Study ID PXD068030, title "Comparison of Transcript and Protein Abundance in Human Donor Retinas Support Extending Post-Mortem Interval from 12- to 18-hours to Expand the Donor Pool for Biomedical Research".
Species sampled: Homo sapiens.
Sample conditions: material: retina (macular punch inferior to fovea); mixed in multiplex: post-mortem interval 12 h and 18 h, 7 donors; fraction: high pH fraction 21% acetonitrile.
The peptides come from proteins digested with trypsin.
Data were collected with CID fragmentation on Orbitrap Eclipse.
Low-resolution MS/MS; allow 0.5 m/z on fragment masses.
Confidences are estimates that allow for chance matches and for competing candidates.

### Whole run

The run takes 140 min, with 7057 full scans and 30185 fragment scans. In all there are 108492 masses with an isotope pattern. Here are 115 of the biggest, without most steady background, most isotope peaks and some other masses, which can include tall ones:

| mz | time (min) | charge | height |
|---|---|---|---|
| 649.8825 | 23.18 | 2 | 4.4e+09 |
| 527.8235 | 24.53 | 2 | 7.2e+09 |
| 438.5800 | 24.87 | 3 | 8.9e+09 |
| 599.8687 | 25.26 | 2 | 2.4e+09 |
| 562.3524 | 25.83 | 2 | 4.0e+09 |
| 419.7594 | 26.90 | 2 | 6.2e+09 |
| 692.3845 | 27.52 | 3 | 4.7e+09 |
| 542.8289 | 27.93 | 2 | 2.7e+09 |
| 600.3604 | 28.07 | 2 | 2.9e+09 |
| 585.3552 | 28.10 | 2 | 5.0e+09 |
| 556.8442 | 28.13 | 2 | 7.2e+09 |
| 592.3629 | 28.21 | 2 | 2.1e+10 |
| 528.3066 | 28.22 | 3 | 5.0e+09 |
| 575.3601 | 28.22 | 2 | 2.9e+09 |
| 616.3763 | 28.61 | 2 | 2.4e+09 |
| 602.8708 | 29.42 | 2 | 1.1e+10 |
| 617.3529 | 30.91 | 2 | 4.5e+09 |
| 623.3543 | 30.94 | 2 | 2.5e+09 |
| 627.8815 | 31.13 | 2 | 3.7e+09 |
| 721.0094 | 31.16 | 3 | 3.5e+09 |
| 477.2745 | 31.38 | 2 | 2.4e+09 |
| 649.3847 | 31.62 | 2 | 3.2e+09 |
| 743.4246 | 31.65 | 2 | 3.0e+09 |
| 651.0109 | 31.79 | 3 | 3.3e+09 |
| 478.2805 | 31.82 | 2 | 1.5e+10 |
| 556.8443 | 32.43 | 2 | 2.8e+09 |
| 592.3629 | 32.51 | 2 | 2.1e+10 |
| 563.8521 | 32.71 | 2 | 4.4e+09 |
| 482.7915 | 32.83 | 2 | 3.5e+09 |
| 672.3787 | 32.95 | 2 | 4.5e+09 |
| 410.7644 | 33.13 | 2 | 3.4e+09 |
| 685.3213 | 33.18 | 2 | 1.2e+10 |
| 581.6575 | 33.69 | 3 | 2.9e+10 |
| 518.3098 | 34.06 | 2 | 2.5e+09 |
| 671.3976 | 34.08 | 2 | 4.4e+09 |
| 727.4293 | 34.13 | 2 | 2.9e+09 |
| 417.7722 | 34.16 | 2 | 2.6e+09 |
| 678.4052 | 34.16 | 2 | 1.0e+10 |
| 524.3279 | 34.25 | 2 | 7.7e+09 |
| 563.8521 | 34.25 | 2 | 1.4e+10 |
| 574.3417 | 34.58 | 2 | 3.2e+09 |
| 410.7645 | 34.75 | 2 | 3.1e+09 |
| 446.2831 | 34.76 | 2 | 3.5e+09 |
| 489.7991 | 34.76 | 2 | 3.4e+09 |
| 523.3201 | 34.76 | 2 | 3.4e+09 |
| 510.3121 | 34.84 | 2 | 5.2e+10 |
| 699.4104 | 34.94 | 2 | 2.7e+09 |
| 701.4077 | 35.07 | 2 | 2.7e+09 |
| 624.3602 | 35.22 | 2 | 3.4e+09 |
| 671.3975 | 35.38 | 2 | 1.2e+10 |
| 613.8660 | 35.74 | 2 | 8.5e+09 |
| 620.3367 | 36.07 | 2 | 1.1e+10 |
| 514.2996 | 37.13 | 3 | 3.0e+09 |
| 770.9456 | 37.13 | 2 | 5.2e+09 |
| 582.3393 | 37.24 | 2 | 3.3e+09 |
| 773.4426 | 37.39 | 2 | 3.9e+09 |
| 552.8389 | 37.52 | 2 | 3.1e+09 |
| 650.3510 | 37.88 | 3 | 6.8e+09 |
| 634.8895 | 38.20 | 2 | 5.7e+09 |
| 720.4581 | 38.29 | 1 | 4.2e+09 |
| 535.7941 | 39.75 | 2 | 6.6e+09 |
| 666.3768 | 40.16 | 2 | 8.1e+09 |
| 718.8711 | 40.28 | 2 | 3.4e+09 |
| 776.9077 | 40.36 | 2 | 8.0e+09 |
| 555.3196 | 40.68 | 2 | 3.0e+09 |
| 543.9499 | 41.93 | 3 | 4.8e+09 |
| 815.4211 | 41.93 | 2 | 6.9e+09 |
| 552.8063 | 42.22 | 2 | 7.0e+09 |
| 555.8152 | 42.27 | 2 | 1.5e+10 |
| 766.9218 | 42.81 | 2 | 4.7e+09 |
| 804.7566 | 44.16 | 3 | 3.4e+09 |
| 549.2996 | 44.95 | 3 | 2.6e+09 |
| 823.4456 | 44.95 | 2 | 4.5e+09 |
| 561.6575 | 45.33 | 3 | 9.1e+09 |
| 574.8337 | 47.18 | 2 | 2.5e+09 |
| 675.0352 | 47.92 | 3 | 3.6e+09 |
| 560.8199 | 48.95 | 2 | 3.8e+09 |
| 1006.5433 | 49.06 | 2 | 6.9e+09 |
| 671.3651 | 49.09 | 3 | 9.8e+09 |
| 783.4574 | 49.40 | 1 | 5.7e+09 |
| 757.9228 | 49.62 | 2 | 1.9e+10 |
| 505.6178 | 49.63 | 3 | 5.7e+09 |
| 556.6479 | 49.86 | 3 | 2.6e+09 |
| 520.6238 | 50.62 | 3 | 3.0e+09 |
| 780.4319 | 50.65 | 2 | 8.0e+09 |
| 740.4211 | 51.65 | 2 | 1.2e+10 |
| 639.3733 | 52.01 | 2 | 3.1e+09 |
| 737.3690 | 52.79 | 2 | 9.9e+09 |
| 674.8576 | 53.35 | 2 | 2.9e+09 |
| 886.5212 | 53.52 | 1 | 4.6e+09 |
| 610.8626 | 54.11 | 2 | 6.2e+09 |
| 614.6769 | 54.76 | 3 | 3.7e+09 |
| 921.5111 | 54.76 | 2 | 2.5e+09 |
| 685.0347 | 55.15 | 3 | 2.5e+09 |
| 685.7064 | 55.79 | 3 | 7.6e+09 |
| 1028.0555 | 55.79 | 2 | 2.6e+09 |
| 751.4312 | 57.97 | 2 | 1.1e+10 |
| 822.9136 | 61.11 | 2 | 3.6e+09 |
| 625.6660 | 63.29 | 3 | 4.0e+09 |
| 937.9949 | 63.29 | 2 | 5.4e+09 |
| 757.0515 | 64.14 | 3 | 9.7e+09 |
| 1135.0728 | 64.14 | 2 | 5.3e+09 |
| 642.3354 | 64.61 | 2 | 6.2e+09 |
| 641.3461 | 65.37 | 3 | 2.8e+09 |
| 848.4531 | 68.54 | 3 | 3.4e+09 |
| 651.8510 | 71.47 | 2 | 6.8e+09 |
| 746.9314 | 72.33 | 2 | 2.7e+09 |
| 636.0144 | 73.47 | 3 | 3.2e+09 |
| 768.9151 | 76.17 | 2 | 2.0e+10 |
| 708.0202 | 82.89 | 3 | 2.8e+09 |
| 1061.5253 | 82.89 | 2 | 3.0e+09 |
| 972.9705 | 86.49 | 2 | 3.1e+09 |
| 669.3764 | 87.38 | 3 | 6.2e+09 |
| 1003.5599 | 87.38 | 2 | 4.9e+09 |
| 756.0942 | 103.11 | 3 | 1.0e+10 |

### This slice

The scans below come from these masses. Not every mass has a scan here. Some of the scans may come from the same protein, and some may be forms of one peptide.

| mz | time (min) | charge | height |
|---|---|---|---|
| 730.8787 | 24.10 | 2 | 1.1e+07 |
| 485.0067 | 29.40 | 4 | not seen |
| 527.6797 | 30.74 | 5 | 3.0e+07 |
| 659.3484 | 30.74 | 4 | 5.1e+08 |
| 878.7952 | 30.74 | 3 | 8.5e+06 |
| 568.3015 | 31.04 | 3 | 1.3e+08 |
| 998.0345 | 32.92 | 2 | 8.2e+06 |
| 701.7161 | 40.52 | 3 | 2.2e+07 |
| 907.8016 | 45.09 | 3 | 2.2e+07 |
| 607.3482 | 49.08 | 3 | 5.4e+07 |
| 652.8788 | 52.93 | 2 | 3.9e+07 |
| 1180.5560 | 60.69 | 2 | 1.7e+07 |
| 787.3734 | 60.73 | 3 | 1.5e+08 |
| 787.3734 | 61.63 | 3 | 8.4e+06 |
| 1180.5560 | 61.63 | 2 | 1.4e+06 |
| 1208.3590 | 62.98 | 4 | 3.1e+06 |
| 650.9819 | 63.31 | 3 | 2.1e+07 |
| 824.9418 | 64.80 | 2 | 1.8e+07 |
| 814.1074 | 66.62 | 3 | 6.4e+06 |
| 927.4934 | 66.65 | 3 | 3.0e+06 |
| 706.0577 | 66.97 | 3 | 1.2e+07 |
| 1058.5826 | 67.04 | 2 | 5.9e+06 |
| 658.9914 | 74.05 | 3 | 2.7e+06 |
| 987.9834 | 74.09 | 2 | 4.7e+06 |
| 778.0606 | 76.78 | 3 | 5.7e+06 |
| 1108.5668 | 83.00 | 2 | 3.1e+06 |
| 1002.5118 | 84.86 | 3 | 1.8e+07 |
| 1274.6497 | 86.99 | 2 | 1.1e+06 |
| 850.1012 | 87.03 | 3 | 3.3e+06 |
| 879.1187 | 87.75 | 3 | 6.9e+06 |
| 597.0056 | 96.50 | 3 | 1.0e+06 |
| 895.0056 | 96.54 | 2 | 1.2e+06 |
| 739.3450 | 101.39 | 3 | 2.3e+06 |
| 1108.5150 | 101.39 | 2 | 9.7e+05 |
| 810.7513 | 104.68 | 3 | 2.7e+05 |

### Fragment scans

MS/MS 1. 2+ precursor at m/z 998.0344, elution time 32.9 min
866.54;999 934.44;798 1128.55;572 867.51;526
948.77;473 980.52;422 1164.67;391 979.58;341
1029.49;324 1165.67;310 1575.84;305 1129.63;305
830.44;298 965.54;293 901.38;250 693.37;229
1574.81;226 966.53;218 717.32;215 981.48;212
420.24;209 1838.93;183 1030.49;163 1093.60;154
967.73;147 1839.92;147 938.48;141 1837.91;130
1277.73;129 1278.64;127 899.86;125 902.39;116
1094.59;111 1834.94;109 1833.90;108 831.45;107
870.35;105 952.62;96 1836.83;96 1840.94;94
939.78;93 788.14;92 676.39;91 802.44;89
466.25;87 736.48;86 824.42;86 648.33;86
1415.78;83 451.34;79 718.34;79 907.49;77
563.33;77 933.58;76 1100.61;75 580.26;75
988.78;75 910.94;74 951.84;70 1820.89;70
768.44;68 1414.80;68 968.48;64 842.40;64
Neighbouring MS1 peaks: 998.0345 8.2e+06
Peak assignments:
mz,ion
866.54,y8
965.54,y9 +V
1093.60,y10 +Q
1164.67,y11 +A
1277.73,y12 +L
1414.80,y13 +H
1574.81,y14 +C[Carbamidomethyl]
788.14,y14 2+
420.24,b1 +[TMTpro]-D
580.26,b2 +C[Carbamidomethyl]
717.32,b3 +H
830.44,b4 +L
901.38,b5 +A
1029.49,b6 +Q
1128.55,b7 +V
910.94,b14 2+
563.33,b2-NH3
802.44,a4
1100.61,a7
718.34,b3 isotope
831.45,b4 isotope
867.51,y8 isotope
902.39,b5 isotope
966.53,y9 isotope
1030.49,b6 isotope
1094.59,y10 isotope
1129.63,b7 isotope
1165.67,y11 isotope
1278.64,y12 isotope
Best hit: [TMTpro]-DC[Carbamidomethyl]HLAQVPSHTVVAR with an M+1 precursor (confidence 0.99)

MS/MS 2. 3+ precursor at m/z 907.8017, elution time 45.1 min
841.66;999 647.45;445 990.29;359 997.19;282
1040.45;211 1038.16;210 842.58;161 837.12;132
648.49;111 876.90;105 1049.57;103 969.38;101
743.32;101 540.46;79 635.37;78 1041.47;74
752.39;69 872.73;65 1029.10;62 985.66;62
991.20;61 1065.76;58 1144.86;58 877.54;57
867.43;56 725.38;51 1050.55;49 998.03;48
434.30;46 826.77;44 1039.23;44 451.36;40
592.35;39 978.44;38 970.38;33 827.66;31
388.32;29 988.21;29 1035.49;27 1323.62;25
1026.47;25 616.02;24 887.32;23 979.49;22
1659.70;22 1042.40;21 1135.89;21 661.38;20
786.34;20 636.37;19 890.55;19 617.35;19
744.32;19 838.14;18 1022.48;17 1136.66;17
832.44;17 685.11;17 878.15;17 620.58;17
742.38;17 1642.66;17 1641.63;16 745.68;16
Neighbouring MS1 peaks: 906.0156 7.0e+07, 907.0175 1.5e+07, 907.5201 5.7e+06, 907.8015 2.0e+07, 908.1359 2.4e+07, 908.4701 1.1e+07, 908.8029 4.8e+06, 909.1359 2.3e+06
Peak assignments:
mz,ion
451.36,y1 +K[TMTpro]
647.45,y3 +PV
540.46,y4 2+ +K[TMTpro]
837.12,y9 2+
872.73,y10 2+ +A
985.66,y12 2+ +PE
1065.76,y13 2+ +C[Carbamidomethyl]
1144.86,y15 2+ +GT
592.35,b3 +[TMTpro]-EGT
752.39,b4 +C[Carbamidomethyl]
978.44,b6 +PE
1049.57,b7 +A
1038.16,b13 2+
1029.10,b13-H2O 2+
648.49,y3 isotope
979.49,b6 isotope
1050.55,b7 isotope
Best hit: [TMTpro]-EGTC[Carbamidomethyl]PEAPTDEC[Trioxidation]K[TMTpro]PVK[TMTpro] (confidence 0.85)

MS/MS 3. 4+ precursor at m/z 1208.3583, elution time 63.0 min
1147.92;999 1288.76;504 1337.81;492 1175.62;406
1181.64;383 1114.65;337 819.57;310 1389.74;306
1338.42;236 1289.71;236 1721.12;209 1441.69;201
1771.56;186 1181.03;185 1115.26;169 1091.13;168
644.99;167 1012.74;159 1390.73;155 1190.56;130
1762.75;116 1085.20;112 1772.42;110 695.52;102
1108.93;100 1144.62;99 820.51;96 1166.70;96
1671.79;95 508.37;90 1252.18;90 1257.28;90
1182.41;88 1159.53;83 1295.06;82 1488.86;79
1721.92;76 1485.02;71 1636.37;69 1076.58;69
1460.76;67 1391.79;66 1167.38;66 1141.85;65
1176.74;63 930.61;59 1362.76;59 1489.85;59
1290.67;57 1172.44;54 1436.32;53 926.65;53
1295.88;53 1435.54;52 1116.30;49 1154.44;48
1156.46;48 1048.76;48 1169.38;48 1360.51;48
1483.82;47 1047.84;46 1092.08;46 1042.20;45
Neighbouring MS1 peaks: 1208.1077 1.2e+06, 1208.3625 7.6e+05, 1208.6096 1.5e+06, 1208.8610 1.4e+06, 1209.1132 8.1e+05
Peak assignments:
mz,ion
508.37,y2 +GK[TMTpro]
819.57,y5 +PTL
1076.58,y7 +EQ
1288.76,y9 +PD
644.99,y9 2+
1389.74,y10 +T
695.52,y10 2+
1488.86,y11 +V
1159.53,y20 2+
926.65,b10 2+
1012.74,b12 2+ +GD
1257.28,b17 2+
1485.02,b22 2+
1091.13,b25 3+ +SSQ
1671.79,b26 2+ +A
1114.65,b26 3+
1721.12,b27 2+ +V
1147.92,b27 3+
1771.56,b28 2+ +T
1181.64,b28 3+
1252.18,b30 3+ +PD
1295.06,b31 3+ +E
1337.81,b32 3+ +Q
1441.69,b35 3+ +PTL
930.61,y6-NH3
1144.62,b7-NH3
1762.75,b28-H2O 2+ or b28-NH3 2+
820.51,y5 isotope
1289.71,y9 isotope
1390.73,y10 isotope
Best hit: [TMTpro]-HEEVSQFK[TMTpro]EEGDASEDSPLSSASSQAVTPDEQPTLGK[TMTpro] with an M+1 precursor (confidence 0.80) / [TMTpro]-HEEVSQ[Deamidated]FK[TMTpro]EEGDASEDSPLSSASSQAVTPDEQPTLGK[TMTpro] (confidence 0.10)
Either deamidation, or the instrument picked a heavier isotope.

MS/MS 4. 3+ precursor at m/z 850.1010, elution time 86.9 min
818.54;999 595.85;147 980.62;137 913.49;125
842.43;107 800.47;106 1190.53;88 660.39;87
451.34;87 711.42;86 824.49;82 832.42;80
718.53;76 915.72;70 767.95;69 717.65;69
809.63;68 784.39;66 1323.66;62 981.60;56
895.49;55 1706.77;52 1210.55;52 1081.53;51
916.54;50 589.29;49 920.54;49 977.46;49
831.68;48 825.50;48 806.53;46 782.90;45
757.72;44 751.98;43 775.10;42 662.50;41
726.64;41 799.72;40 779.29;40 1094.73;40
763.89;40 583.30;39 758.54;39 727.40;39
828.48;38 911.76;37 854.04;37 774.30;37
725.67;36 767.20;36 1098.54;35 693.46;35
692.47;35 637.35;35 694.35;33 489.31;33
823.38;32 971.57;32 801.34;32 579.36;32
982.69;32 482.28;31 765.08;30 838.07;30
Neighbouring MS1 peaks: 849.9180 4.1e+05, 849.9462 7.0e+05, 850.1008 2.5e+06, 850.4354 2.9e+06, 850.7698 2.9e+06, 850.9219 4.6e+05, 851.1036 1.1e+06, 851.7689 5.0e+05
Peak assignments:
mz,ion
589.29,y5
842.43,y8 +PGV
913.49,y9 +A
1098.54,y11 +NA
977.46,b7
1190.53,b9 +NV
595.85,b9 2+
660.39,b10 2+ +E
782.90,b12 2+ +MN
818.54,b13 2+ +A
1706.77,b14 +A
854.04,b14 2+
980.62,b17 2+ +PGV
1094.73,b19 2+ +DL
824.49,y8-H2O
895.49,y9-H2O
825.50,y8-H2O isotope
Best hit: [TMTpro]-NVSTGDVNVEMNAAPGVDLTQL (confidence 0.90)

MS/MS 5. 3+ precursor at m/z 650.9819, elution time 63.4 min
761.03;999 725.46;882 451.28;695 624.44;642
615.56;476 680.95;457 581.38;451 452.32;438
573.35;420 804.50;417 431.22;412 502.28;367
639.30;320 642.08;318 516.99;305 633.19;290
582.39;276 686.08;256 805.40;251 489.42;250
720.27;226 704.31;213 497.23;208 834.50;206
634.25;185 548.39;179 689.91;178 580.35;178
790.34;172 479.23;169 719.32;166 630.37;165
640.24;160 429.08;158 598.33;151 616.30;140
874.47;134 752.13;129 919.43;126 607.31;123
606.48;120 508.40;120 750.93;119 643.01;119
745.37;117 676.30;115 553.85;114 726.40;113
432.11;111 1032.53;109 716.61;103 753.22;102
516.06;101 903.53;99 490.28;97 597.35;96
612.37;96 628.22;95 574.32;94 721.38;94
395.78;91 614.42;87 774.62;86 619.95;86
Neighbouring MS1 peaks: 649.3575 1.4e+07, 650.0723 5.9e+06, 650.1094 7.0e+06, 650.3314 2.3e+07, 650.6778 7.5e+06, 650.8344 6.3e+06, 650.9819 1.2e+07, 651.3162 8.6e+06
Peak assignments:
mz,ion
431.22,y3 +FQH
502.28,y4 +A
573.35,y5 +A
704.31,y6 +M
805.40,y7 +T
919.43,y8 +N
581.38,y10 2+ +LE
676.30,b5
790.34,b6 +N
903.53,b7 +L
1032.53,b8 +E
516.99,b8 2+
624.44,b10 2+ +NT
689.91,b11 2+ +M
725.46,b12 2+ +A
761.03,b13 2+ +A
834.50,b14 2+ +F
615.56,b10-H2O 2+
680.95,b11-H2O 2+
432.11,y3 isotope
574.32,y5 isotope
Best hit: [TMTpro]-GGAGENLENTMAAFQH (confidence 0.99)

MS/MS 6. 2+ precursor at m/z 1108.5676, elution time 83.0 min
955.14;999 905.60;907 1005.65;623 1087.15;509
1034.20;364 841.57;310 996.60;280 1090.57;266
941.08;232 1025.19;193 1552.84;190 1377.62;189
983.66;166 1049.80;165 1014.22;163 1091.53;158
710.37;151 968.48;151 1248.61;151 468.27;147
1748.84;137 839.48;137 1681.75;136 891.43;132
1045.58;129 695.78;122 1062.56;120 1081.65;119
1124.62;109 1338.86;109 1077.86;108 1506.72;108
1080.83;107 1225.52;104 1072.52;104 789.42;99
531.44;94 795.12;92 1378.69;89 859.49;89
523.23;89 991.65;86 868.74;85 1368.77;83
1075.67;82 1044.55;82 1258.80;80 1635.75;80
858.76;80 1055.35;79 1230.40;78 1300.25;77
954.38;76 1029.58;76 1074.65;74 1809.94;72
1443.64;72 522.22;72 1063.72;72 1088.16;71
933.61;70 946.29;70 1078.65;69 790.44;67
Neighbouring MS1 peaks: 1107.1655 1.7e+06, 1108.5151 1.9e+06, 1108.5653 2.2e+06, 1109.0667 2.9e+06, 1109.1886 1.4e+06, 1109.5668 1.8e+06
Peak assignments:
mz,ion
1248.61,y11
1377.62,y12 +E
1506.72,y13 +E
1635.75,y14 +E
1748.84,y15 +L
468.27,b1 +[TMTpro]-Y
710.37,b3 +LE
839.48,b4 +E
968.48,b5 +E
1124.62,b6 +R
1368.77,b8 +PF
1552.84,b10 +AI
1681.75,b11 +E
841.57,b11 2+
1809.94,b12 +Q
905.60,b12 2+
955.14,b13 2+ +V
1005.65,b14 2+ +T
1034.20,b15 2+ +G
1074.65,y10-H2O
1378.69,y12 isotope
Best hit: [TMTpro]-YLEEERPFAIEQVTGM (confidence 0.99)

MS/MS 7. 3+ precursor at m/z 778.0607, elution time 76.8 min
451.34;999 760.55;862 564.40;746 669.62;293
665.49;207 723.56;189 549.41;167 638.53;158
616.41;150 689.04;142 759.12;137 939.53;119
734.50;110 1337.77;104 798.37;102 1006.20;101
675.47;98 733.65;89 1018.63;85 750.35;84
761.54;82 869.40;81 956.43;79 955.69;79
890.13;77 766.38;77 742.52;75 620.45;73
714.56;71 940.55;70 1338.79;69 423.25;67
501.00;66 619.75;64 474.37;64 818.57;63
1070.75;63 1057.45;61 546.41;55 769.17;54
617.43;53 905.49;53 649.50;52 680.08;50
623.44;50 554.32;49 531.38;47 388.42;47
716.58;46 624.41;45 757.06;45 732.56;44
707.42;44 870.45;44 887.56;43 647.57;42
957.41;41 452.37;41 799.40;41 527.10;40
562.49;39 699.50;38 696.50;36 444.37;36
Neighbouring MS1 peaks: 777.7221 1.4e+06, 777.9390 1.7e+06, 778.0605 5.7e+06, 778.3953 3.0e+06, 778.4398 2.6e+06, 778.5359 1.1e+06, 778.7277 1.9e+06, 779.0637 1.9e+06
Peak assignments:
mz,ion
423.25,y3 +TFR
554.32,y4 +M
798.37,y6 +DE
869.40,y7 +A
956.43,y8 +S
1057.45,y9 +T
714.56,y12 2+ +LQE
818.57,b5
905.49,b6 +S
1018.63,b7 +L
638.53,b9 2+ +QE
689.04,b10 2+ +T
732.56,b11 2+ +S
890.13,b14 2+ +ADE
955.69,b15 2+ +M
1006.20,b16 2+ +T
939.53,y8-NH3
887.56,b6-H2O
723.56,b11-H2O 2+
759.12,b12-H2O 2+
562.49,a3
799.40,y6 isotope
870.45,y7 isotope
940.55,y8-NH3 isotope
957.41,y8 isotope
Best hit: [TMTpro]-AITDLSLQETSADEMTFR (confidence 0.90)

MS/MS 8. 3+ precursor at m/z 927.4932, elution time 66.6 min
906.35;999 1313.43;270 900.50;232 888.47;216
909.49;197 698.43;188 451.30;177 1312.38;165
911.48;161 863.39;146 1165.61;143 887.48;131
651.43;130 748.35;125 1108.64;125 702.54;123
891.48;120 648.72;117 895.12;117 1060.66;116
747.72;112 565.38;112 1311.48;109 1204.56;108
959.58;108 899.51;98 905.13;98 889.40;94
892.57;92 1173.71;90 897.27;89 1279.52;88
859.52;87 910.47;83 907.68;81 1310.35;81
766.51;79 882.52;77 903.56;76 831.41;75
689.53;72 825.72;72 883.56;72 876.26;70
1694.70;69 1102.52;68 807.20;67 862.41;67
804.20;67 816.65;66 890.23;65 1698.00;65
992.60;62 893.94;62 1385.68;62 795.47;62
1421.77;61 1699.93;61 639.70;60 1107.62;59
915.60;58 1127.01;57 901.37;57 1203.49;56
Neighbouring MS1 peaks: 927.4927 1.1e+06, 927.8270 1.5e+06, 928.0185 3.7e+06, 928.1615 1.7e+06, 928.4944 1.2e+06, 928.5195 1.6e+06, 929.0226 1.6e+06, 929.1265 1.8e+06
Peak assignments:
mz,ion
451.30,y1 +K[TMTpro]
702.54,y3 +HN
831.41,y4 +E
888.47,y5 +G
959.58,y6 +A
1060.66,y7 +T
1173.71,y8 +L
795.47,b4
698.43,b9 2+
748.35,b10 2+ +V
911.48,b13 2+ +LLT
1165.61,b18 2+
1279.52,b8-NH3
689.53,b9-H2O 2+
565.38,y2 or b2
1108.64,y17 2+ or b17 2+
889.40,y5 isotope
Best hit: [TMTpro]-LM[Oxidation]ETQEEDVVLLTAGEHNK[TMTpro] (confidence 0.99)

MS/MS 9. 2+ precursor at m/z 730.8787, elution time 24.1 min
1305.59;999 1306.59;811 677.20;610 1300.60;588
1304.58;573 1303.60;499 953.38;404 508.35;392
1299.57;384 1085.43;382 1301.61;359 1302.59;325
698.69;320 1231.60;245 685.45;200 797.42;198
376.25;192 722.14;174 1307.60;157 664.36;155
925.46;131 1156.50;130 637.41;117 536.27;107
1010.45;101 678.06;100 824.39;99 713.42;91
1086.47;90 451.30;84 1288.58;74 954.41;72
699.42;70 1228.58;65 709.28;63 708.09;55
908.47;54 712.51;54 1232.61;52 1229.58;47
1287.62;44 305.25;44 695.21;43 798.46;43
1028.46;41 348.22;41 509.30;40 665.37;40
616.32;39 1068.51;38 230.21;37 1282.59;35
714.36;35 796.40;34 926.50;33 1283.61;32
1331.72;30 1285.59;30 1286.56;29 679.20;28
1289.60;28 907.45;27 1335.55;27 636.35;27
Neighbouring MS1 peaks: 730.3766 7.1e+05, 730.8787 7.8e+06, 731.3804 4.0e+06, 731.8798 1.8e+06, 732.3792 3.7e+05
Peak assignments:
mz,ion
451.30,y1 +K[TMTpro]
508.35,y2 +G
637.41,y3 +E
797.42,y4 +C[Carbamidomethyl]
925.46,y5 +Q
1085.43,y6 +C[Carbamidomethyl]
376.25,b1 +[TMTpro]-A
536.27,b2 +C[Carbamidomethyl]
664.36,b3 +Q
824.39,b4 +C[Carbamidomethyl]
953.38,b5 +E
1010.45,b6 +G
907.45,y5-H2O
908.47,y5-NH3
1068.51,y6-NH3
348.22,a1
636.35,a3
796.40,a4
722.14,precursor-H2O 2+
509.30,y2 isotope
665.37,b3 isotope
798.46,y4 isotope
926.50,y5 isotope
954.41,b5 isotope
1086.47,y6 isotope
Best hit: [TMTpro]-AC[Carbamidomethyl]QC[Carbamidomethyl]EGK[TMTpro] (confidence 0.99)

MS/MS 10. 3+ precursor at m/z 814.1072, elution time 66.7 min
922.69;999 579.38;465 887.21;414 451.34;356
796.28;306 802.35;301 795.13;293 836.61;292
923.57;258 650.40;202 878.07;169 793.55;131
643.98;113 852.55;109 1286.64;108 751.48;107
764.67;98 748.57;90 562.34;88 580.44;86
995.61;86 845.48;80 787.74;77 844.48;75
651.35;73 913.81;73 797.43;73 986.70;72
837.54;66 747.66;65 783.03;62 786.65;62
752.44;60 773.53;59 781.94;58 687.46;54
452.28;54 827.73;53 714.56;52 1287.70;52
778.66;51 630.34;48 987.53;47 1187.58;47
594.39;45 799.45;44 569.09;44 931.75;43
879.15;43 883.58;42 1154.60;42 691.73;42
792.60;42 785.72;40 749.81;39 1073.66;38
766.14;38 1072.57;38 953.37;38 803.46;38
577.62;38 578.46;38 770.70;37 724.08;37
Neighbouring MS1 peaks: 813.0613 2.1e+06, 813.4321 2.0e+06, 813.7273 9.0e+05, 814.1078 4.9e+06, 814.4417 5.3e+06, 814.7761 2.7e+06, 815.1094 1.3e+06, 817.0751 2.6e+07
Peak assignments:
mz,ion
451.34,y1 +K[TMTpro]
579.38,y2 +Q
650.40,y3 +A
751.48,y4 +T
852.55,y5 +T
1154.60,y8 +SNT
630.34,b3 +[TMTpro]-DPI
844.48,b5 +DV
1072.57,b7 +DL
1187.58,b8 +D
594.39,b8 2+
1286.64,b9 +V
643.98,b9 2+
687.46,b10 2+ +S
795.13,b12 2+ +NT
845.48,b13 2+ +T
995.61,b16 2+ +TAQ
562.34,y2-NH3
836.61,b13-H2O 2+
887.21,b14-H2O 2+
922.69,b15-H2O 2+
452.28,y1 isotope
580.44,y2 isotope
651.35,y3 isotope
752.44,y4 isotope
1287.70,b9 isotope
Best hit: [TMTpro]-DPIDVDLDVSNTTTAQK[TMTpro] (confidence 0.99)

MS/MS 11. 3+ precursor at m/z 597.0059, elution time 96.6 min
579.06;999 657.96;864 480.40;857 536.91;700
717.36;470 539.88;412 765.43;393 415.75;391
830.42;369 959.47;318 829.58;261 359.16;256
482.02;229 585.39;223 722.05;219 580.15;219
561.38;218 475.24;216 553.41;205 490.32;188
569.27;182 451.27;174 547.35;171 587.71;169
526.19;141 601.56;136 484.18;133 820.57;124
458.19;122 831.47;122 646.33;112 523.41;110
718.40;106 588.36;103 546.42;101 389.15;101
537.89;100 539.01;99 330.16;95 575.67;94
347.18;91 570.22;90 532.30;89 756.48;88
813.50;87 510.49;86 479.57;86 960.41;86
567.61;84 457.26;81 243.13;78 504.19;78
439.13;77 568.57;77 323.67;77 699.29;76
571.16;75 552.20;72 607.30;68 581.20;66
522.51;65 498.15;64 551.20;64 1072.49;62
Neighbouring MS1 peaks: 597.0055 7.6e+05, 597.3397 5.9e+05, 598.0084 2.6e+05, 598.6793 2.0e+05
Peak assignments:
mz,ion
347.18,y3 +SQL
475.24,y4 +Q
588.36,y5 +L
646.33,b3 +[TMTpro]-NVQ
323.67,b3 2+
480.40,b6 2+ +ALE
536.91,b7 2+ +I
601.56,b8 2+ +E
657.96,b9 2+ +L
722.05,b10 2+ +Q
765.43,b11 2+ +S
829.58,b12 2+ +Q
243.13,y2-NH3
330.16,y3-NH3
458.19,y4-NH3
756.48,b11-H2O 2+
820.57,b12-H2O 2+
490.32,a2
415.75,b5 2+ or y7 2+
717.36,y6 or b4
830.42,y7 or b5
959.47,y8 or b6
Best hit: [TMTpro]-NVQALEIELQSQL (confidence 0.98)

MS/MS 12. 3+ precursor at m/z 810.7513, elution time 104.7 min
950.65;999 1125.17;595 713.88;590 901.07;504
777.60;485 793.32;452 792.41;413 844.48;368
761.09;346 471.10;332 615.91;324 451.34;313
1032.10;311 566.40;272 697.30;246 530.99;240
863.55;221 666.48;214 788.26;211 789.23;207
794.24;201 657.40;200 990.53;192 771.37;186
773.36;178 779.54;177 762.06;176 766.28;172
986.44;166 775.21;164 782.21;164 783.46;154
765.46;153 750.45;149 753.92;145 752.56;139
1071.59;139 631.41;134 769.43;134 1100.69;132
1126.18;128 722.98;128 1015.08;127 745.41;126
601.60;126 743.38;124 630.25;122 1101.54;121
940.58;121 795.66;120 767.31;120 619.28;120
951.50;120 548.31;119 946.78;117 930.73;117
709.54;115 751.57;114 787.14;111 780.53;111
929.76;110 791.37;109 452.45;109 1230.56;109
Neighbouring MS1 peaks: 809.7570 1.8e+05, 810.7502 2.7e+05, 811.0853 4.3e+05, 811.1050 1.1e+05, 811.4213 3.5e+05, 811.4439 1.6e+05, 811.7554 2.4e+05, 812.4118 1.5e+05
Peak assignments:
mz,ion
630.25,y5
743.38,y6 +L
986.44,y9 +DAG
631.41,b4
745.41,b5 +N
1230.56,b10
615.91,b10 2+
666.48,b11 2+ +T
722.98,b12 2+ +L
844.48,b15 2+ +DAG
901.07,b16 2+ +L
950.65,b17 2+ +V
1032.10,b18 2+ +Y
1125.17,b20 2+ +DA
713.88,b12-H2O 2+
Best hit: [TMTpro]-AIAANEADAVTLDAGLVYDAY (confidence 0.90)

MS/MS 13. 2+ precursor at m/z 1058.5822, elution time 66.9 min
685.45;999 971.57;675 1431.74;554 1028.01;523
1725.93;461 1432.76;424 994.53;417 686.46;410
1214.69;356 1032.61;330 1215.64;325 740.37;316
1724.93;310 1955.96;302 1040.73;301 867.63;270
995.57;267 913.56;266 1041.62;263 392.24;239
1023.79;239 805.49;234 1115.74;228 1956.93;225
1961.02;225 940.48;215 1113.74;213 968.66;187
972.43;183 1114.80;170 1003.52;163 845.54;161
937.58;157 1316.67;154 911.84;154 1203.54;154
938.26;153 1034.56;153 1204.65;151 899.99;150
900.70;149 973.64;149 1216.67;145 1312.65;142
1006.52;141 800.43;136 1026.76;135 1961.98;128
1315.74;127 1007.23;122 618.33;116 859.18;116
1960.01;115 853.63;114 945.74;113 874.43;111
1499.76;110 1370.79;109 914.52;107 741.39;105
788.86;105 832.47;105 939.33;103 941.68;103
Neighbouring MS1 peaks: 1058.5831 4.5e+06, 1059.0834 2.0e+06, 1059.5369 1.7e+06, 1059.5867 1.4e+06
Peak assignments:
mz,ion
685.45,y6
800.43,y7 +D
913.56,y8 +L
1113.74,y10 +TV
1370.79,y12 +QE
1724.93,y15 +PEQ
392.24,b1 +[TMTpro]-S
618.33,b3 +PE
874.43,b5 +QQ
1003.52,b6 +E
1203.54,b8 +TV
1316.67,b9 +L
1431.74,b10 +D
805.49,y14-H2O 2+
686.46,y6 isotope
914.52,y8 isotope
1114.80,y10 isotope
1432.76,b10 isotope
Best hit: [TMTpro]-SPEQQETVLDGNLIIR (confidence 0.99)

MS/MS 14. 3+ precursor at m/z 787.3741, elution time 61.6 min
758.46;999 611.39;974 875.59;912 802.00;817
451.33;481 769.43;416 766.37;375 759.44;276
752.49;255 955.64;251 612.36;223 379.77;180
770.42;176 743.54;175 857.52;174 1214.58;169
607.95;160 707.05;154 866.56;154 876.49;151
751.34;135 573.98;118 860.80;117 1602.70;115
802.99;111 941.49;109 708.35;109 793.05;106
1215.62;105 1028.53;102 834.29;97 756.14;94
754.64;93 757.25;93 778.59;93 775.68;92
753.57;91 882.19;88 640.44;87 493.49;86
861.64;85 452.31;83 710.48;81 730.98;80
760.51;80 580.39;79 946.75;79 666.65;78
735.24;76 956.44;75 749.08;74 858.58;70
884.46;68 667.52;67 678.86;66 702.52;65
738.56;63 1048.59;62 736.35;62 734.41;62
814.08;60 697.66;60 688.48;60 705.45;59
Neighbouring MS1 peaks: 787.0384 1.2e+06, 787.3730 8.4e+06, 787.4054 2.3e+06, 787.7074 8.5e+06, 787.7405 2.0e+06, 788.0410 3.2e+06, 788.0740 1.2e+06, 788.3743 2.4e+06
Peak assignments:
mz,ion
451.33,y1 +K[TMTpro]
611.39,y2 +C[Carbamidomethyl]
758.46,y3 +F
379.77,y3 2+
857.52,y4 +V
573.98,y6 2+ +C[Carbamidomethyl]E
710.48,y9 2+ +SGE
860.80,y12 2+ +EDG
640.44,b3 +[TMTpro]-TSF
769.43,b4 +E
884.46,b5 +D
941.49,b6 +G
1028.53,b7 +S
1214.58,b9 +GE
607.95,b9 2+
752.49,b11 2+ +C[Carbamidomethyl]E
1602.70,b12 +V
802.00,b12 2+
875.59,b13 2+ +F
955.64,b14 2+ +C[Carbamidomethyl]
751.34,b4-H2O
678.86,b10-H2O 2+
743.54,b11-H2O 2+
793.05,b12-H2O 2+
866.56,b13-H2O 2+ or b5-H2O
452.31,y1 isotope
759.44,y3 isotope
770.42,b4 isotope
858.58,y4 isotope
1215.62,b9 isotope
Best hit: [TMTpro]-TSFEDGSGEC[Carbamidomethyl]EVFC[Carbamidomethyl]K[TMTpro] (confidence 0.99)

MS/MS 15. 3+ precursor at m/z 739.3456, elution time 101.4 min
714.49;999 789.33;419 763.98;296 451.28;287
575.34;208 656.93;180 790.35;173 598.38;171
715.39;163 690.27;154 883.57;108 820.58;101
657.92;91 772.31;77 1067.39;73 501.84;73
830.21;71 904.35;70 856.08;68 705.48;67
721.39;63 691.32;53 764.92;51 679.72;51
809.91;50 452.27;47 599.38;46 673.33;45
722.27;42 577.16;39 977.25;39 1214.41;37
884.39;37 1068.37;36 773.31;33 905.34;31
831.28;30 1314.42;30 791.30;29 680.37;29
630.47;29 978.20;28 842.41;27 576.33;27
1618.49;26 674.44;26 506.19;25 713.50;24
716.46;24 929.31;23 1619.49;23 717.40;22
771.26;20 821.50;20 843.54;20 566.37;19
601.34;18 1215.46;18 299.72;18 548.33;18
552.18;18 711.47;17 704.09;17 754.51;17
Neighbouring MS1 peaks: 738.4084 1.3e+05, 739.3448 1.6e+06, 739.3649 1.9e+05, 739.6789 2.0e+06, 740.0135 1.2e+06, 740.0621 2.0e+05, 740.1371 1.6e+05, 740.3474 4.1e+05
Peak assignments:
mz,ion
451.28,y1 +K[TMTpro]
598.38,y2 +F
842.41,y4 +DE
501.84,y5 2+ +C[Carbamidomethyl]
575.34,y6 2+ +F
656.93,y7 2+ +Y
714.49,y8 2+ +D
763.98,y9 2+ +V
820.58,y10 2+ +L
856.08,y11 2+ +A
506.19,b4
577.16,b5 +A
690.27,b6 +L
789.33,b7 +V
904.35,b8 +D
1067.39,b9 +Y
1214.41,b10 +F
1618.49,b13 +C[Carbamidomethyl]DE
809.91,b13 2+
883.57,b14 2+ +F
673.33,b6-NH3
772.31,b7-NH3
452.27,y1 isotope
599.38,y2 isotope
691.32,b6 isotope
773.31,b7-NH3 isotope
790.35,b7 isotope
905.34,b8 isotope
1068.37,b9 isotope
1215.46,b10 isotope
1619.49,b13 isotope
Best hit: NFDEALVDYFC[Carbamidomethyl]DEFK[TMTpro] (confidence 0.99)

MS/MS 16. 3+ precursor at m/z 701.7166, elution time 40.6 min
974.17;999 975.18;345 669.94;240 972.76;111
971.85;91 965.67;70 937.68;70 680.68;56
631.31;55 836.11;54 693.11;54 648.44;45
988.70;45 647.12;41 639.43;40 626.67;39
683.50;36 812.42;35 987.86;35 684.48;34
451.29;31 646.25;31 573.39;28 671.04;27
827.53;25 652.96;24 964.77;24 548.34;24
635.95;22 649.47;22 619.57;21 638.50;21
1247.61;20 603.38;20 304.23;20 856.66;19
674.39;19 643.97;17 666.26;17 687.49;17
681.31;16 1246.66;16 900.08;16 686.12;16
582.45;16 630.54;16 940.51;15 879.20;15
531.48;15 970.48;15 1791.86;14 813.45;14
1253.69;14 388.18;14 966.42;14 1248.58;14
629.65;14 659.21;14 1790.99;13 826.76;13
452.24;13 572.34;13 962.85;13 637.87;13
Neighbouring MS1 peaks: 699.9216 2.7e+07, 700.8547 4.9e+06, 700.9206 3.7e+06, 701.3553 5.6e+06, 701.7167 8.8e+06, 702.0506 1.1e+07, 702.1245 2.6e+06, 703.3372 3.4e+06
Peak assignments:
mz,ion
451.29,y1 +K[TMTpro]
646.25,y8 2+
683.50,b3 +[TMTpro]-SQY
812.42,b4 +E
573.39,y7-H2O 2+
452.24,y1 isotope
813.45,b4 isotope
Best hit: [TMTpro]-SQYEQLAEQN[Deamidated]RK[TMTpro] (confidence 0.60) / [TMTpro]-SQYEQLAEQ[Deamidated]NRK[TMTpro] (confidence 0.10)
Same sequence; the site is what is uncertain.

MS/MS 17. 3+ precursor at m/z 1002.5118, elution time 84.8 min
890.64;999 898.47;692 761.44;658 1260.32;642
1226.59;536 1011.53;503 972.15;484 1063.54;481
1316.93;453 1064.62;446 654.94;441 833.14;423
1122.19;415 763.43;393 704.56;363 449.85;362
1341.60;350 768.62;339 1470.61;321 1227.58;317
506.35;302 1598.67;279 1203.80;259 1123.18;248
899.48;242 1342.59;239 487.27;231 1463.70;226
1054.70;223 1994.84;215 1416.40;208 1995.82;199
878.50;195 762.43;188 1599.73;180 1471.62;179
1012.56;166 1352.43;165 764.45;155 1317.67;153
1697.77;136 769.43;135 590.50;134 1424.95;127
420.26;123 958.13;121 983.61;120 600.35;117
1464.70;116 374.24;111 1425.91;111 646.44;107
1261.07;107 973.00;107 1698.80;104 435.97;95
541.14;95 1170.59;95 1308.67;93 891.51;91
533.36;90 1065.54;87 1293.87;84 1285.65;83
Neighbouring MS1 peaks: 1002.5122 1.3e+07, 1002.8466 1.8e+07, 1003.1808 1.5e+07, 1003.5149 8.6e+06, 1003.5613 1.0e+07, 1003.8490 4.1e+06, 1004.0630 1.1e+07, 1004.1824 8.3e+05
Peak assignments:
mz,ion
374.24,y3 +AQR
487.27,y4 +L
600.35,y5 +I
763.43,y6 +Y
878.50,y7 +D
1063.54,y9 +GQ
1226.59,y10 +Y
1341.60,y11 +D
1470.61,y12 +E
1598.67,y13 +Q
1697.77,y14 +V
1994.84,y17 +PAE
1054.70,y18 2+ +L
1293.87,y22 2+
420.26,b1 +[TMTpro]-D
533.36,b2 +I
646.44,b3 +L
761.44,b4 +D
898.47,b5 +H
449.85,b5 2+
1011.53,b6 +L
506.35,b6 2+
590.50,b8 2+ +PA
1308.67,b9 +E
654.94,b9 2+
704.56,b10 2+ +V
768.62,b11 2+ +Q
833.14,b12 2+ +E
890.64,b13 2+ +D
972.15,b14 2+ +Y
1122.19,b17 2+ +GQD
1203.80,b18 2+ +Y
1260.32,b19 2+ +I
1316.93,b20 2+ +L
1352.43,b21 2+ +A
1416.40,b22 2+ +Q
762.43,b4 isotope
764.45,y6 isotope
899.48,b5 isotope
1012.56,b6 isotope
1227.58,y10 isotope
1342.59,y11 isotope
1471.62,y12 isotope
1599.73,y13 isotope
1698.80,y14 isotope
1995.82,y17 isotope
Best hit: [TMTpro]-DILDHLPAEVQEDYGQDYILAQR (confidence 0.99)

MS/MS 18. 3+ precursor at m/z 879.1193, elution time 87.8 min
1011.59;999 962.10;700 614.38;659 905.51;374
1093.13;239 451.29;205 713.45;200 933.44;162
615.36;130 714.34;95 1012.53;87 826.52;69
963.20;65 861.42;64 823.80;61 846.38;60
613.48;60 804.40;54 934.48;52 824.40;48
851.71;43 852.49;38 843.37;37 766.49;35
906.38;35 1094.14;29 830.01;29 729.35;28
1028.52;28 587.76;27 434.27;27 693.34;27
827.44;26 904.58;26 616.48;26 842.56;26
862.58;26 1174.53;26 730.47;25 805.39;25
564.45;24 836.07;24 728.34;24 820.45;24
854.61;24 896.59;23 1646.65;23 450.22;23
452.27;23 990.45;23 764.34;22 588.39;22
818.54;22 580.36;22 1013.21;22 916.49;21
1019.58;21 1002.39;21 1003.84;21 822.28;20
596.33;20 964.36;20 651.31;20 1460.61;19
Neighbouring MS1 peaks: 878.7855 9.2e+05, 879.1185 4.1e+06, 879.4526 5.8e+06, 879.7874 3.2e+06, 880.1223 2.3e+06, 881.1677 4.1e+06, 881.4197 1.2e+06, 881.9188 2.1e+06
Peak assignments:
mz,ion
451.29,y1 +K[TMTpro]
614.38,y2 +Y
713.45,y3 +V
826.52,y4 +L
588.39,y7 2+ +ADY
804.40,b5
933.44,b6 +E
1460.61,b10
766.49,b11 2+ +A
1646.65,b12 +D
905.51,b13 2+ +Y
962.10,b14 2+ +L
1011.59,b15 2+ +V
1093.13,b16 2+ +Y
596.33,y2-H2O
1028.52,y14-H2O 2+
452.27,y1 isotope
615.36,y2 isotope
714.34,y3 isotope
805.39,b5 isotope
827.44,y4 isotope
934.48,b6 isotope
Best hit: [TMTpro]-EGAEIEPWEDADYLVYK[TMTpro] (confidence 0.99)

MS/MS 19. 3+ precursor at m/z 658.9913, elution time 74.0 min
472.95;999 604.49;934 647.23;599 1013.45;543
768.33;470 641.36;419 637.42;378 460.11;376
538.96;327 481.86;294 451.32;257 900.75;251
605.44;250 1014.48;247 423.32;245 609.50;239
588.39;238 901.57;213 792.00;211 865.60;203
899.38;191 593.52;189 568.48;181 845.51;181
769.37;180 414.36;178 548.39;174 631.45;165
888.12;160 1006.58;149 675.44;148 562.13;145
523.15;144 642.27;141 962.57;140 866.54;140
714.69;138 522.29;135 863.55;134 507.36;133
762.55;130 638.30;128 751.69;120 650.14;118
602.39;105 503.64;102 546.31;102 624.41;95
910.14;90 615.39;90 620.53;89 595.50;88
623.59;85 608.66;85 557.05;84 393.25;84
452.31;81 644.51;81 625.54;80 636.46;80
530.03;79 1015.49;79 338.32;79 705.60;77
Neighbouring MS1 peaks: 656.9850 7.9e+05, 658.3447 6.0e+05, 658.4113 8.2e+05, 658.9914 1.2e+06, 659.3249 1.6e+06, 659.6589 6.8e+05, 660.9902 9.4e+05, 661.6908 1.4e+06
Peak assignments:
mz,ion
393.25,y3 +FAR
522.29,y4 +E
637.42,y5 +D
768.33,y6 +M
899.38,y7 +M
1013.45,y8 +N
507.36,y8 2+
557.05,y9 2+ +V
675.44,b3 +[TMTpro]-QEL
338.32,b3 2+
762.55,b4 +S
863.55,b5 +T
962.57,b6 +V
538.96,b7 2+ +N
604.49,b8 2+ +M
792.00,b11 2+ +MDE
865.60,b12 2+ +F
845.51,b5-H2O
530.03,b7-H2O 2+
647.23,a3
638.30,y5 isotope
769.37,y6 isotope
1014.48,y8 isotope
Best hit: [TMTpro]-QELSTVNMMDEFAR (confidence 0.99)

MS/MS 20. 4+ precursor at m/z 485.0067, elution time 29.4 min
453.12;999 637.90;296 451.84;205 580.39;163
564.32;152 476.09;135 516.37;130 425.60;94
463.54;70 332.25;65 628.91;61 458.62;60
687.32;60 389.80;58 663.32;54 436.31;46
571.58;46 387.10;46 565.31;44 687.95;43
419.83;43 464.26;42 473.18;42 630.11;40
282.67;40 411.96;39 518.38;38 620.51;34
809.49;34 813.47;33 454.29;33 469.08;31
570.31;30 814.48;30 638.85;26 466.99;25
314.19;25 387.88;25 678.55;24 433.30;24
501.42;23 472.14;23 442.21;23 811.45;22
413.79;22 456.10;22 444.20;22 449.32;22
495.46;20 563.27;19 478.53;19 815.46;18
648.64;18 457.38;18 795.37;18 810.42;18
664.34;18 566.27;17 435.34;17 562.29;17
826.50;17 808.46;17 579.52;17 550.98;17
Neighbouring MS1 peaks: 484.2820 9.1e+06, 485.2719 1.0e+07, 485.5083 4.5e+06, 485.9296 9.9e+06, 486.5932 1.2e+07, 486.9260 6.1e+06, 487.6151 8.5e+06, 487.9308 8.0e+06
Peak assignments:
mz,ion
451.84,y5 2+
516.37,y6 2+ +E
580.39,y7 2+ +Q
637.90,y8 2+ +D
425.60,y8 3+
436.31,b1 +[TMTpro]-M
564.32,b2 +Q
663.32,b3 +V
565.31,b2 isotope
664.34,b3 isotope
Best hit: [TMTpro]-MQVDQEEGHQK[TMTpro] (confidence 0.99)

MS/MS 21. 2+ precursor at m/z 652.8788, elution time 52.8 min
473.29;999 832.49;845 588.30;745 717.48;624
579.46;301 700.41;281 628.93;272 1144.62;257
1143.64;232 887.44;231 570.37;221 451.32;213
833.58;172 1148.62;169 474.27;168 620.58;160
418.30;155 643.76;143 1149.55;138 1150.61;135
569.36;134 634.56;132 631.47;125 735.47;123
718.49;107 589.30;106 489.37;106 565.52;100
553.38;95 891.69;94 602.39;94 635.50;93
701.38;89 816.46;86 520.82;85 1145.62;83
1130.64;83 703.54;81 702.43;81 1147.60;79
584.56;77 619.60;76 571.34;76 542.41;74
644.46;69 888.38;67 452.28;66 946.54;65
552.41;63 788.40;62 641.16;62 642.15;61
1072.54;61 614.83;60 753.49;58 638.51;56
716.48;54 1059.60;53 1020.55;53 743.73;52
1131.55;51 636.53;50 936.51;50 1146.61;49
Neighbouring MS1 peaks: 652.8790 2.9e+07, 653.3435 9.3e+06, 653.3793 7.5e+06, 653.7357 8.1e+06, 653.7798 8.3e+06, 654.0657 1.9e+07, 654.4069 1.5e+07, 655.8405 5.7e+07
Peak assignments:
mz,ion
473.29,y5
588.30,y6 +N[Deamidated]
816.46,y8 +LD
887.44,y9 +A
418.30,b1 +[TMTpro]-L
489.37,b2 +A
602.39,b3 +L
717.48,b4 +D
832.49,b5 +N[Deamidated]
946.54,b7 +GG
1059.60,b8 +L
1130.64,b9 +A
584.56,b3-H2O
643.76,precursor-H2O 2+
474.27,y5 isotope
589.30,y6 isotope
718.49,b4 isotope
833.58,b5 isotope
888.38,y9 isotope
1131.55,b9 isotope
Best hit: [TMTpro]-LALDN[Deamidated]GGLAR (confidence 0.99)

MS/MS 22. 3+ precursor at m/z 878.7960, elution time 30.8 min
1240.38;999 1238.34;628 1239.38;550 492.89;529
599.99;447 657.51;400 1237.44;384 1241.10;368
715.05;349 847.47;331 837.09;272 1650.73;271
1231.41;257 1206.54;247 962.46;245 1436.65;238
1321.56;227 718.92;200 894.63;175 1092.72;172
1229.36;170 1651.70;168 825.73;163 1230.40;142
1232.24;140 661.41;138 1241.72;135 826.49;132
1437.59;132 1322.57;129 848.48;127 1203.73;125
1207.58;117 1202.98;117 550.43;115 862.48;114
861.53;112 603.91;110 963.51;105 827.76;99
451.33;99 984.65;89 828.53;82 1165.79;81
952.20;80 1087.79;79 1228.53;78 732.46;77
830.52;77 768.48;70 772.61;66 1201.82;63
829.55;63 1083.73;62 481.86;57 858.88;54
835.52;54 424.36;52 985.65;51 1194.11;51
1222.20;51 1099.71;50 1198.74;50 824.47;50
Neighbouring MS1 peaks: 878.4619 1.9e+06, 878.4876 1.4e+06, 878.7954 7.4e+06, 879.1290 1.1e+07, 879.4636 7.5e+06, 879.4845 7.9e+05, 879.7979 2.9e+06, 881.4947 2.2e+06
Peak assignments:
mz,ion
451.33,y1 +K[TMTpro]
984.65,y3 +TK[TMTpro]
492.89,y3 2+
1099.71,y4 +D
550.43,y4 2+
1198.74,y5 +V
599.99,y5 2+
657.51,y6 2+ +D
715.05,y7 2+ +D
772.61,y8 2+ +D
837.09,y9 2+ +E
894.63,y10 2+ +D
952.20,y11 2+ +D
1087.79,y14 2+ +AAE
732.46,b4
847.47,b5 +D
424.36,b5 2+
962.46,b6 +D
481.86,b6 2+
1206.54,b8 +ED
603.91,b8 2+
1321.56,b9 +D
661.41,b9 2+
1436.65,b10 +D
718.92,b10 2+
768.48,b11 2+ +V
1650.73,b12 +D
825.73,b12 2+
1092.72,b14 2+ +TK[TMTpro]
830.52,b5-NH3
1083.73,b14-H2O 2+
848.48,b5 isotope
963.51,b6 isotope
985.65,y3 isotope
1207.58,b8 isotope
1322.57,b9 isotope
1437.59,b10 isotope
1651.70,b12 isotope
Best hit: [TMTpro]-RAAEDDEDDDVDTK[TMTpro]K[TMTpro] (confidence 0.99)

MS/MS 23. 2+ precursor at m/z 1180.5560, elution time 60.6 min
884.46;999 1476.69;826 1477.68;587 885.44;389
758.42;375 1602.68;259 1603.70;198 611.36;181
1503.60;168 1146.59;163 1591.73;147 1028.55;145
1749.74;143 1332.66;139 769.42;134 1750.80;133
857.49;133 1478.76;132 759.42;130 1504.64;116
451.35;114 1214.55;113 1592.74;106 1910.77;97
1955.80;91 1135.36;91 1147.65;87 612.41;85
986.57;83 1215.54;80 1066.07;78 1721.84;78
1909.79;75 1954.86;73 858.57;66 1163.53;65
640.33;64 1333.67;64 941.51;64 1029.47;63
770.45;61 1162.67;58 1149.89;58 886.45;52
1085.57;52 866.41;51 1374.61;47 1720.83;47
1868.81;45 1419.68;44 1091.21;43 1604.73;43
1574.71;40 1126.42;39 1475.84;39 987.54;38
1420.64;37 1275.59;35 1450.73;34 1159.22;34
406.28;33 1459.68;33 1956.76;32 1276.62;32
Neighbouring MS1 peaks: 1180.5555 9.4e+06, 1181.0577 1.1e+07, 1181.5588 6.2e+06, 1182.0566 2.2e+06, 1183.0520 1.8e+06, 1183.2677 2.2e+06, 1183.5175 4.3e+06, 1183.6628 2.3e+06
Same neutral mass as scan 14, at another charge. Shared peaks include scan 14's b6, b7, b9, b12, y1, y2, y3 and y4.
Peak assignments:
mz,ion
451.35,y1 +K[TMTpro]
611.36,y2 +C[Carbamidomethyl]
758.42,y3 +F
857.49,y4 +V
986.57,y5 +E
1146.59,y6 +C[Carbamidomethyl]
1275.59,y7 +E
1332.66,y8 +G
1419.68,y9 +S
1476.69,y10 +G
1591.73,y11 +D
1720.83,y12 +E
1954.86,y14 +SF
406.28,b1 +[TMTpro]-T
640.33,b3 +SF
769.42,b4 +E
884.46,b5 +D
941.51,b6 +G
1028.55,b7 +S
1085.57,b8 +G
1214.55,b9 +E
1374.61,b10 +C[Carbamidomethyl]
1503.60,b11 +E
1602.68,b12 +V
1749.74,b13 +F
1909.79,b14 +C[Carbamidomethyl]
1459.68,y10-NH3
866.41,b5-H2O
1721.84,a13
759.42,y3 isotope
770.45,b4 isotope
858.57,y4 isotope
885.44,b5 isotope
987.54,y5 isotope
1029.47,b7 isotope
1147.65,y6 isotope
1215.54,b9 isotope
1276.62,y7 isotope
1333.67,y8 isotope
1420.64,y9 isotope
1477.68,y10 isotope
1504.64,b11 isotope
1592.74,y11 isotope
1603.70,b12 isotope
1750.80,b13 isotope
1910.77,b14 isotope
1955.80,y14 isotope
Best hit: [TMTpro]-TSFEDGSGEC[Carbamidomethyl]EVFC[Carbamidomethyl]K[TMTpro] (confidence 0.99)

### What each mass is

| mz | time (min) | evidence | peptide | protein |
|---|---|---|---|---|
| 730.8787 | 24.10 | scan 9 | [TMTpro]-AC[Carbamidomethyl]QC[Carbamidomethyl]EGK[TMTpro] | GDPD1 |
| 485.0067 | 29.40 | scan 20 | [TMTpro]-MQVDQEEGHQK[TMTpro] | HSPA4L |
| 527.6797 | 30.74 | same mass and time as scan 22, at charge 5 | [TMTpro]-RAAEDDEDDDVDTK[TMTpro]K[TMTpro] | PTMA |
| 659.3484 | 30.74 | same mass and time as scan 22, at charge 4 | [TMTpro]-RAAEDDEDDDVDTK[TMTpro]K[TMTpro] | PTMA |
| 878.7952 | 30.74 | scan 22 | [TMTpro]-RAAEDDEDDDVDTK[TMTpro]K[TMTpro] | PTMA |
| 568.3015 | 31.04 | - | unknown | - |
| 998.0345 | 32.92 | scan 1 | [TMTpro]-DC[Carbamidomethyl]HLAQVPSHTVVAR with an M+1 precursor | TF |
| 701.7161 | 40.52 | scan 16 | [TMTpro]-SQYEQLAEQN[Deamidated]RK[TMTpro] (uncertain) | KRT10 (or a close relative), a contaminant, if the peptide is right |
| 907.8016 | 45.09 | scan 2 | [TMTpro]-EGTC[Carbamidomethyl]PEAPTDEC[Trioxidation]K[TMTpro]PVK[TMTpro] | TF |
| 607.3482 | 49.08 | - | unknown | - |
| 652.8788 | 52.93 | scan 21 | [TMTpro]-LALDN[Deamidated]GGLAR | ITIH4 |
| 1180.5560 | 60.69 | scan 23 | [TMTpro]-TSFEDGSGEC[Carbamidomethyl]EVFC[Carbamidomethyl]K[TMTpro] | HSPA4L |
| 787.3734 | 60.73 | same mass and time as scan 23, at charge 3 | [TMTpro]-TSFEDGSGEC[Carbamidomethyl]EVFC[Carbamidomethyl]K[TMTpro] | HSPA4L |
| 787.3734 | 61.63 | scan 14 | [TMTpro]-TSFEDGSGEC[Carbamidomethyl]EVFC[Carbamidomethyl]K[TMTpro] | HSPA4L |
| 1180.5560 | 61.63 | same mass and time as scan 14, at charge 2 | [TMTpro]-TSFEDGSGEC[Carbamidomethyl]EVFC[Carbamidomethyl]K[TMTpro] | HSPA4L |
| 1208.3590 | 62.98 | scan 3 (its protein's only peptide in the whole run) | [TMTpro]-HEEVSQFK[TMTpro]EEGDASEDSPLSSASSQAVTPDEQPTLGK[TMTpro] with an M+1 precursor (uncertain) | ERMN (rests on one peptide) |
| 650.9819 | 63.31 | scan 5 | [TMTpro]-GGAGENLENTMAAFQH | GDPD1 |
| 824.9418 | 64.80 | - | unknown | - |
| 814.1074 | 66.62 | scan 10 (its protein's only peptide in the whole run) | [TMTpro]-DPIDVDLDVSNTTTAQK[TMTpro] | PML (rests on one peptide) |
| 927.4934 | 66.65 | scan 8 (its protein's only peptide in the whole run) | [TMTpro]-LM[Oxidation]ETQEEDVVLLTAGEHNK[TMTpro] | DARS2 (rests on one peptide) |
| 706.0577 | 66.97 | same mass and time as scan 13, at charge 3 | [TMTpro]-SPEQQETVLDGNLIIR | ITIH4 |
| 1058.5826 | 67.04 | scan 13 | [TMTpro]-SPEQQETVLDGNLIIR | ITIH4 |
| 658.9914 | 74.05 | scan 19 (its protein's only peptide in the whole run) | [TMTpro]-QELSTVNMMDEFAR | GET1 (rests on one peptide) |
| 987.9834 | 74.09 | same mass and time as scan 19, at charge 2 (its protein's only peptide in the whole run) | [TMTpro]-QELSTVNMMDEFAR | GET1 (rests on one peptide) |
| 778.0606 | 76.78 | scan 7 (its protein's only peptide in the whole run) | [TMTpro]-AITDLSLQETSADEMTFR | ERMN (rests on one peptide) |
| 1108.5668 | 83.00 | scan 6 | [TMTpro]-YLEEERPFAIEQVTGM | HSPA4L |
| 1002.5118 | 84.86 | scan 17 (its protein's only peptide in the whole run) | [TMTpro]-DILDHLPAEVQEDYGQDYILAQR | HSD17B2 (rests on one peptide) |
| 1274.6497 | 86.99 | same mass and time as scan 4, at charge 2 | [TMTpro]-NVSTGDVNVEMNAAPGVDLTQL | KRT10 (or a close relative), a contaminant |
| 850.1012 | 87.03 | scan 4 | [TMTpro]-NVSTGDVNVEMNAAPGVDLTQL | KRT10 (or a close relative), a contaminant |
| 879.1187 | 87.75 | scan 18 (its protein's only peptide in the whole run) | [TMTpro]-EGAEIEPWEDADYLVYK[TMTpro] | USP6NL (rests on one peptide) |
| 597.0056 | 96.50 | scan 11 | [TMTpro]-NVQALEIELQSQL | KRT10 (or a close relative), a contaminant |
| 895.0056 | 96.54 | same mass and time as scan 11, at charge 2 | [TMTpro]-NVQALEIELQSQL | KRT10 (or a close relative), a contaminant |
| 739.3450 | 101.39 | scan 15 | NFDEALVDYFC[Carbamidomethyl]DEFK[TMTpro] | HSPA4L |
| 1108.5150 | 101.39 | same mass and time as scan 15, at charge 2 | NFDEALVDYFC[Carbamidomethyl]DEFK[TMTpro] | HSPA4L |
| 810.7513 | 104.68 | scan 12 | [TMTpro]-AIAANEADAVTLDAGLVYDAY | TF |

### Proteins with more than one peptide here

- Scans 1, 2 and 12: 3 peptides of Serotransferrin (TF, P02787). These scans cover residues 70-90, 259-273 and 347-362 of its 698 residues.
- Scans 3 and 7: 2 peptides of Ermin (ERMN, Q8TAM6). These scans cover residues 93-110 and 210-246 of its 284 residues.
- Scans 4 and 11: 2 peptides of Keratin, type I cytoskeletal 10 (KRT10, P13645), a common contaminant. These scans cover residues 296-317 and 371-383 of its 584 residues. Scan 16 may belong here too.
- Scans 5 and 9: 2 peptides of Lysophospholipase D GDPD1 (GDPD1, Q8N9F7). These scans cover residues 47-62 and 123-129 of its 314 residues.
- Scans 6, 14, 15, 20 and 23: 4 peptides of Heat shock 70 kDa protein 4L (HSPA4L, O95757). These scans cover residues 105-120, 235-249, 408-422 and 529-539 of its 839 residues.
- Scans 13 and 21: 2 peptides of Inter-alpha-trypsin inhibitor heavy chain H4 (ITIH4, Q14624). These scans cover residues 225-240 and 429-438 of its 930 residues.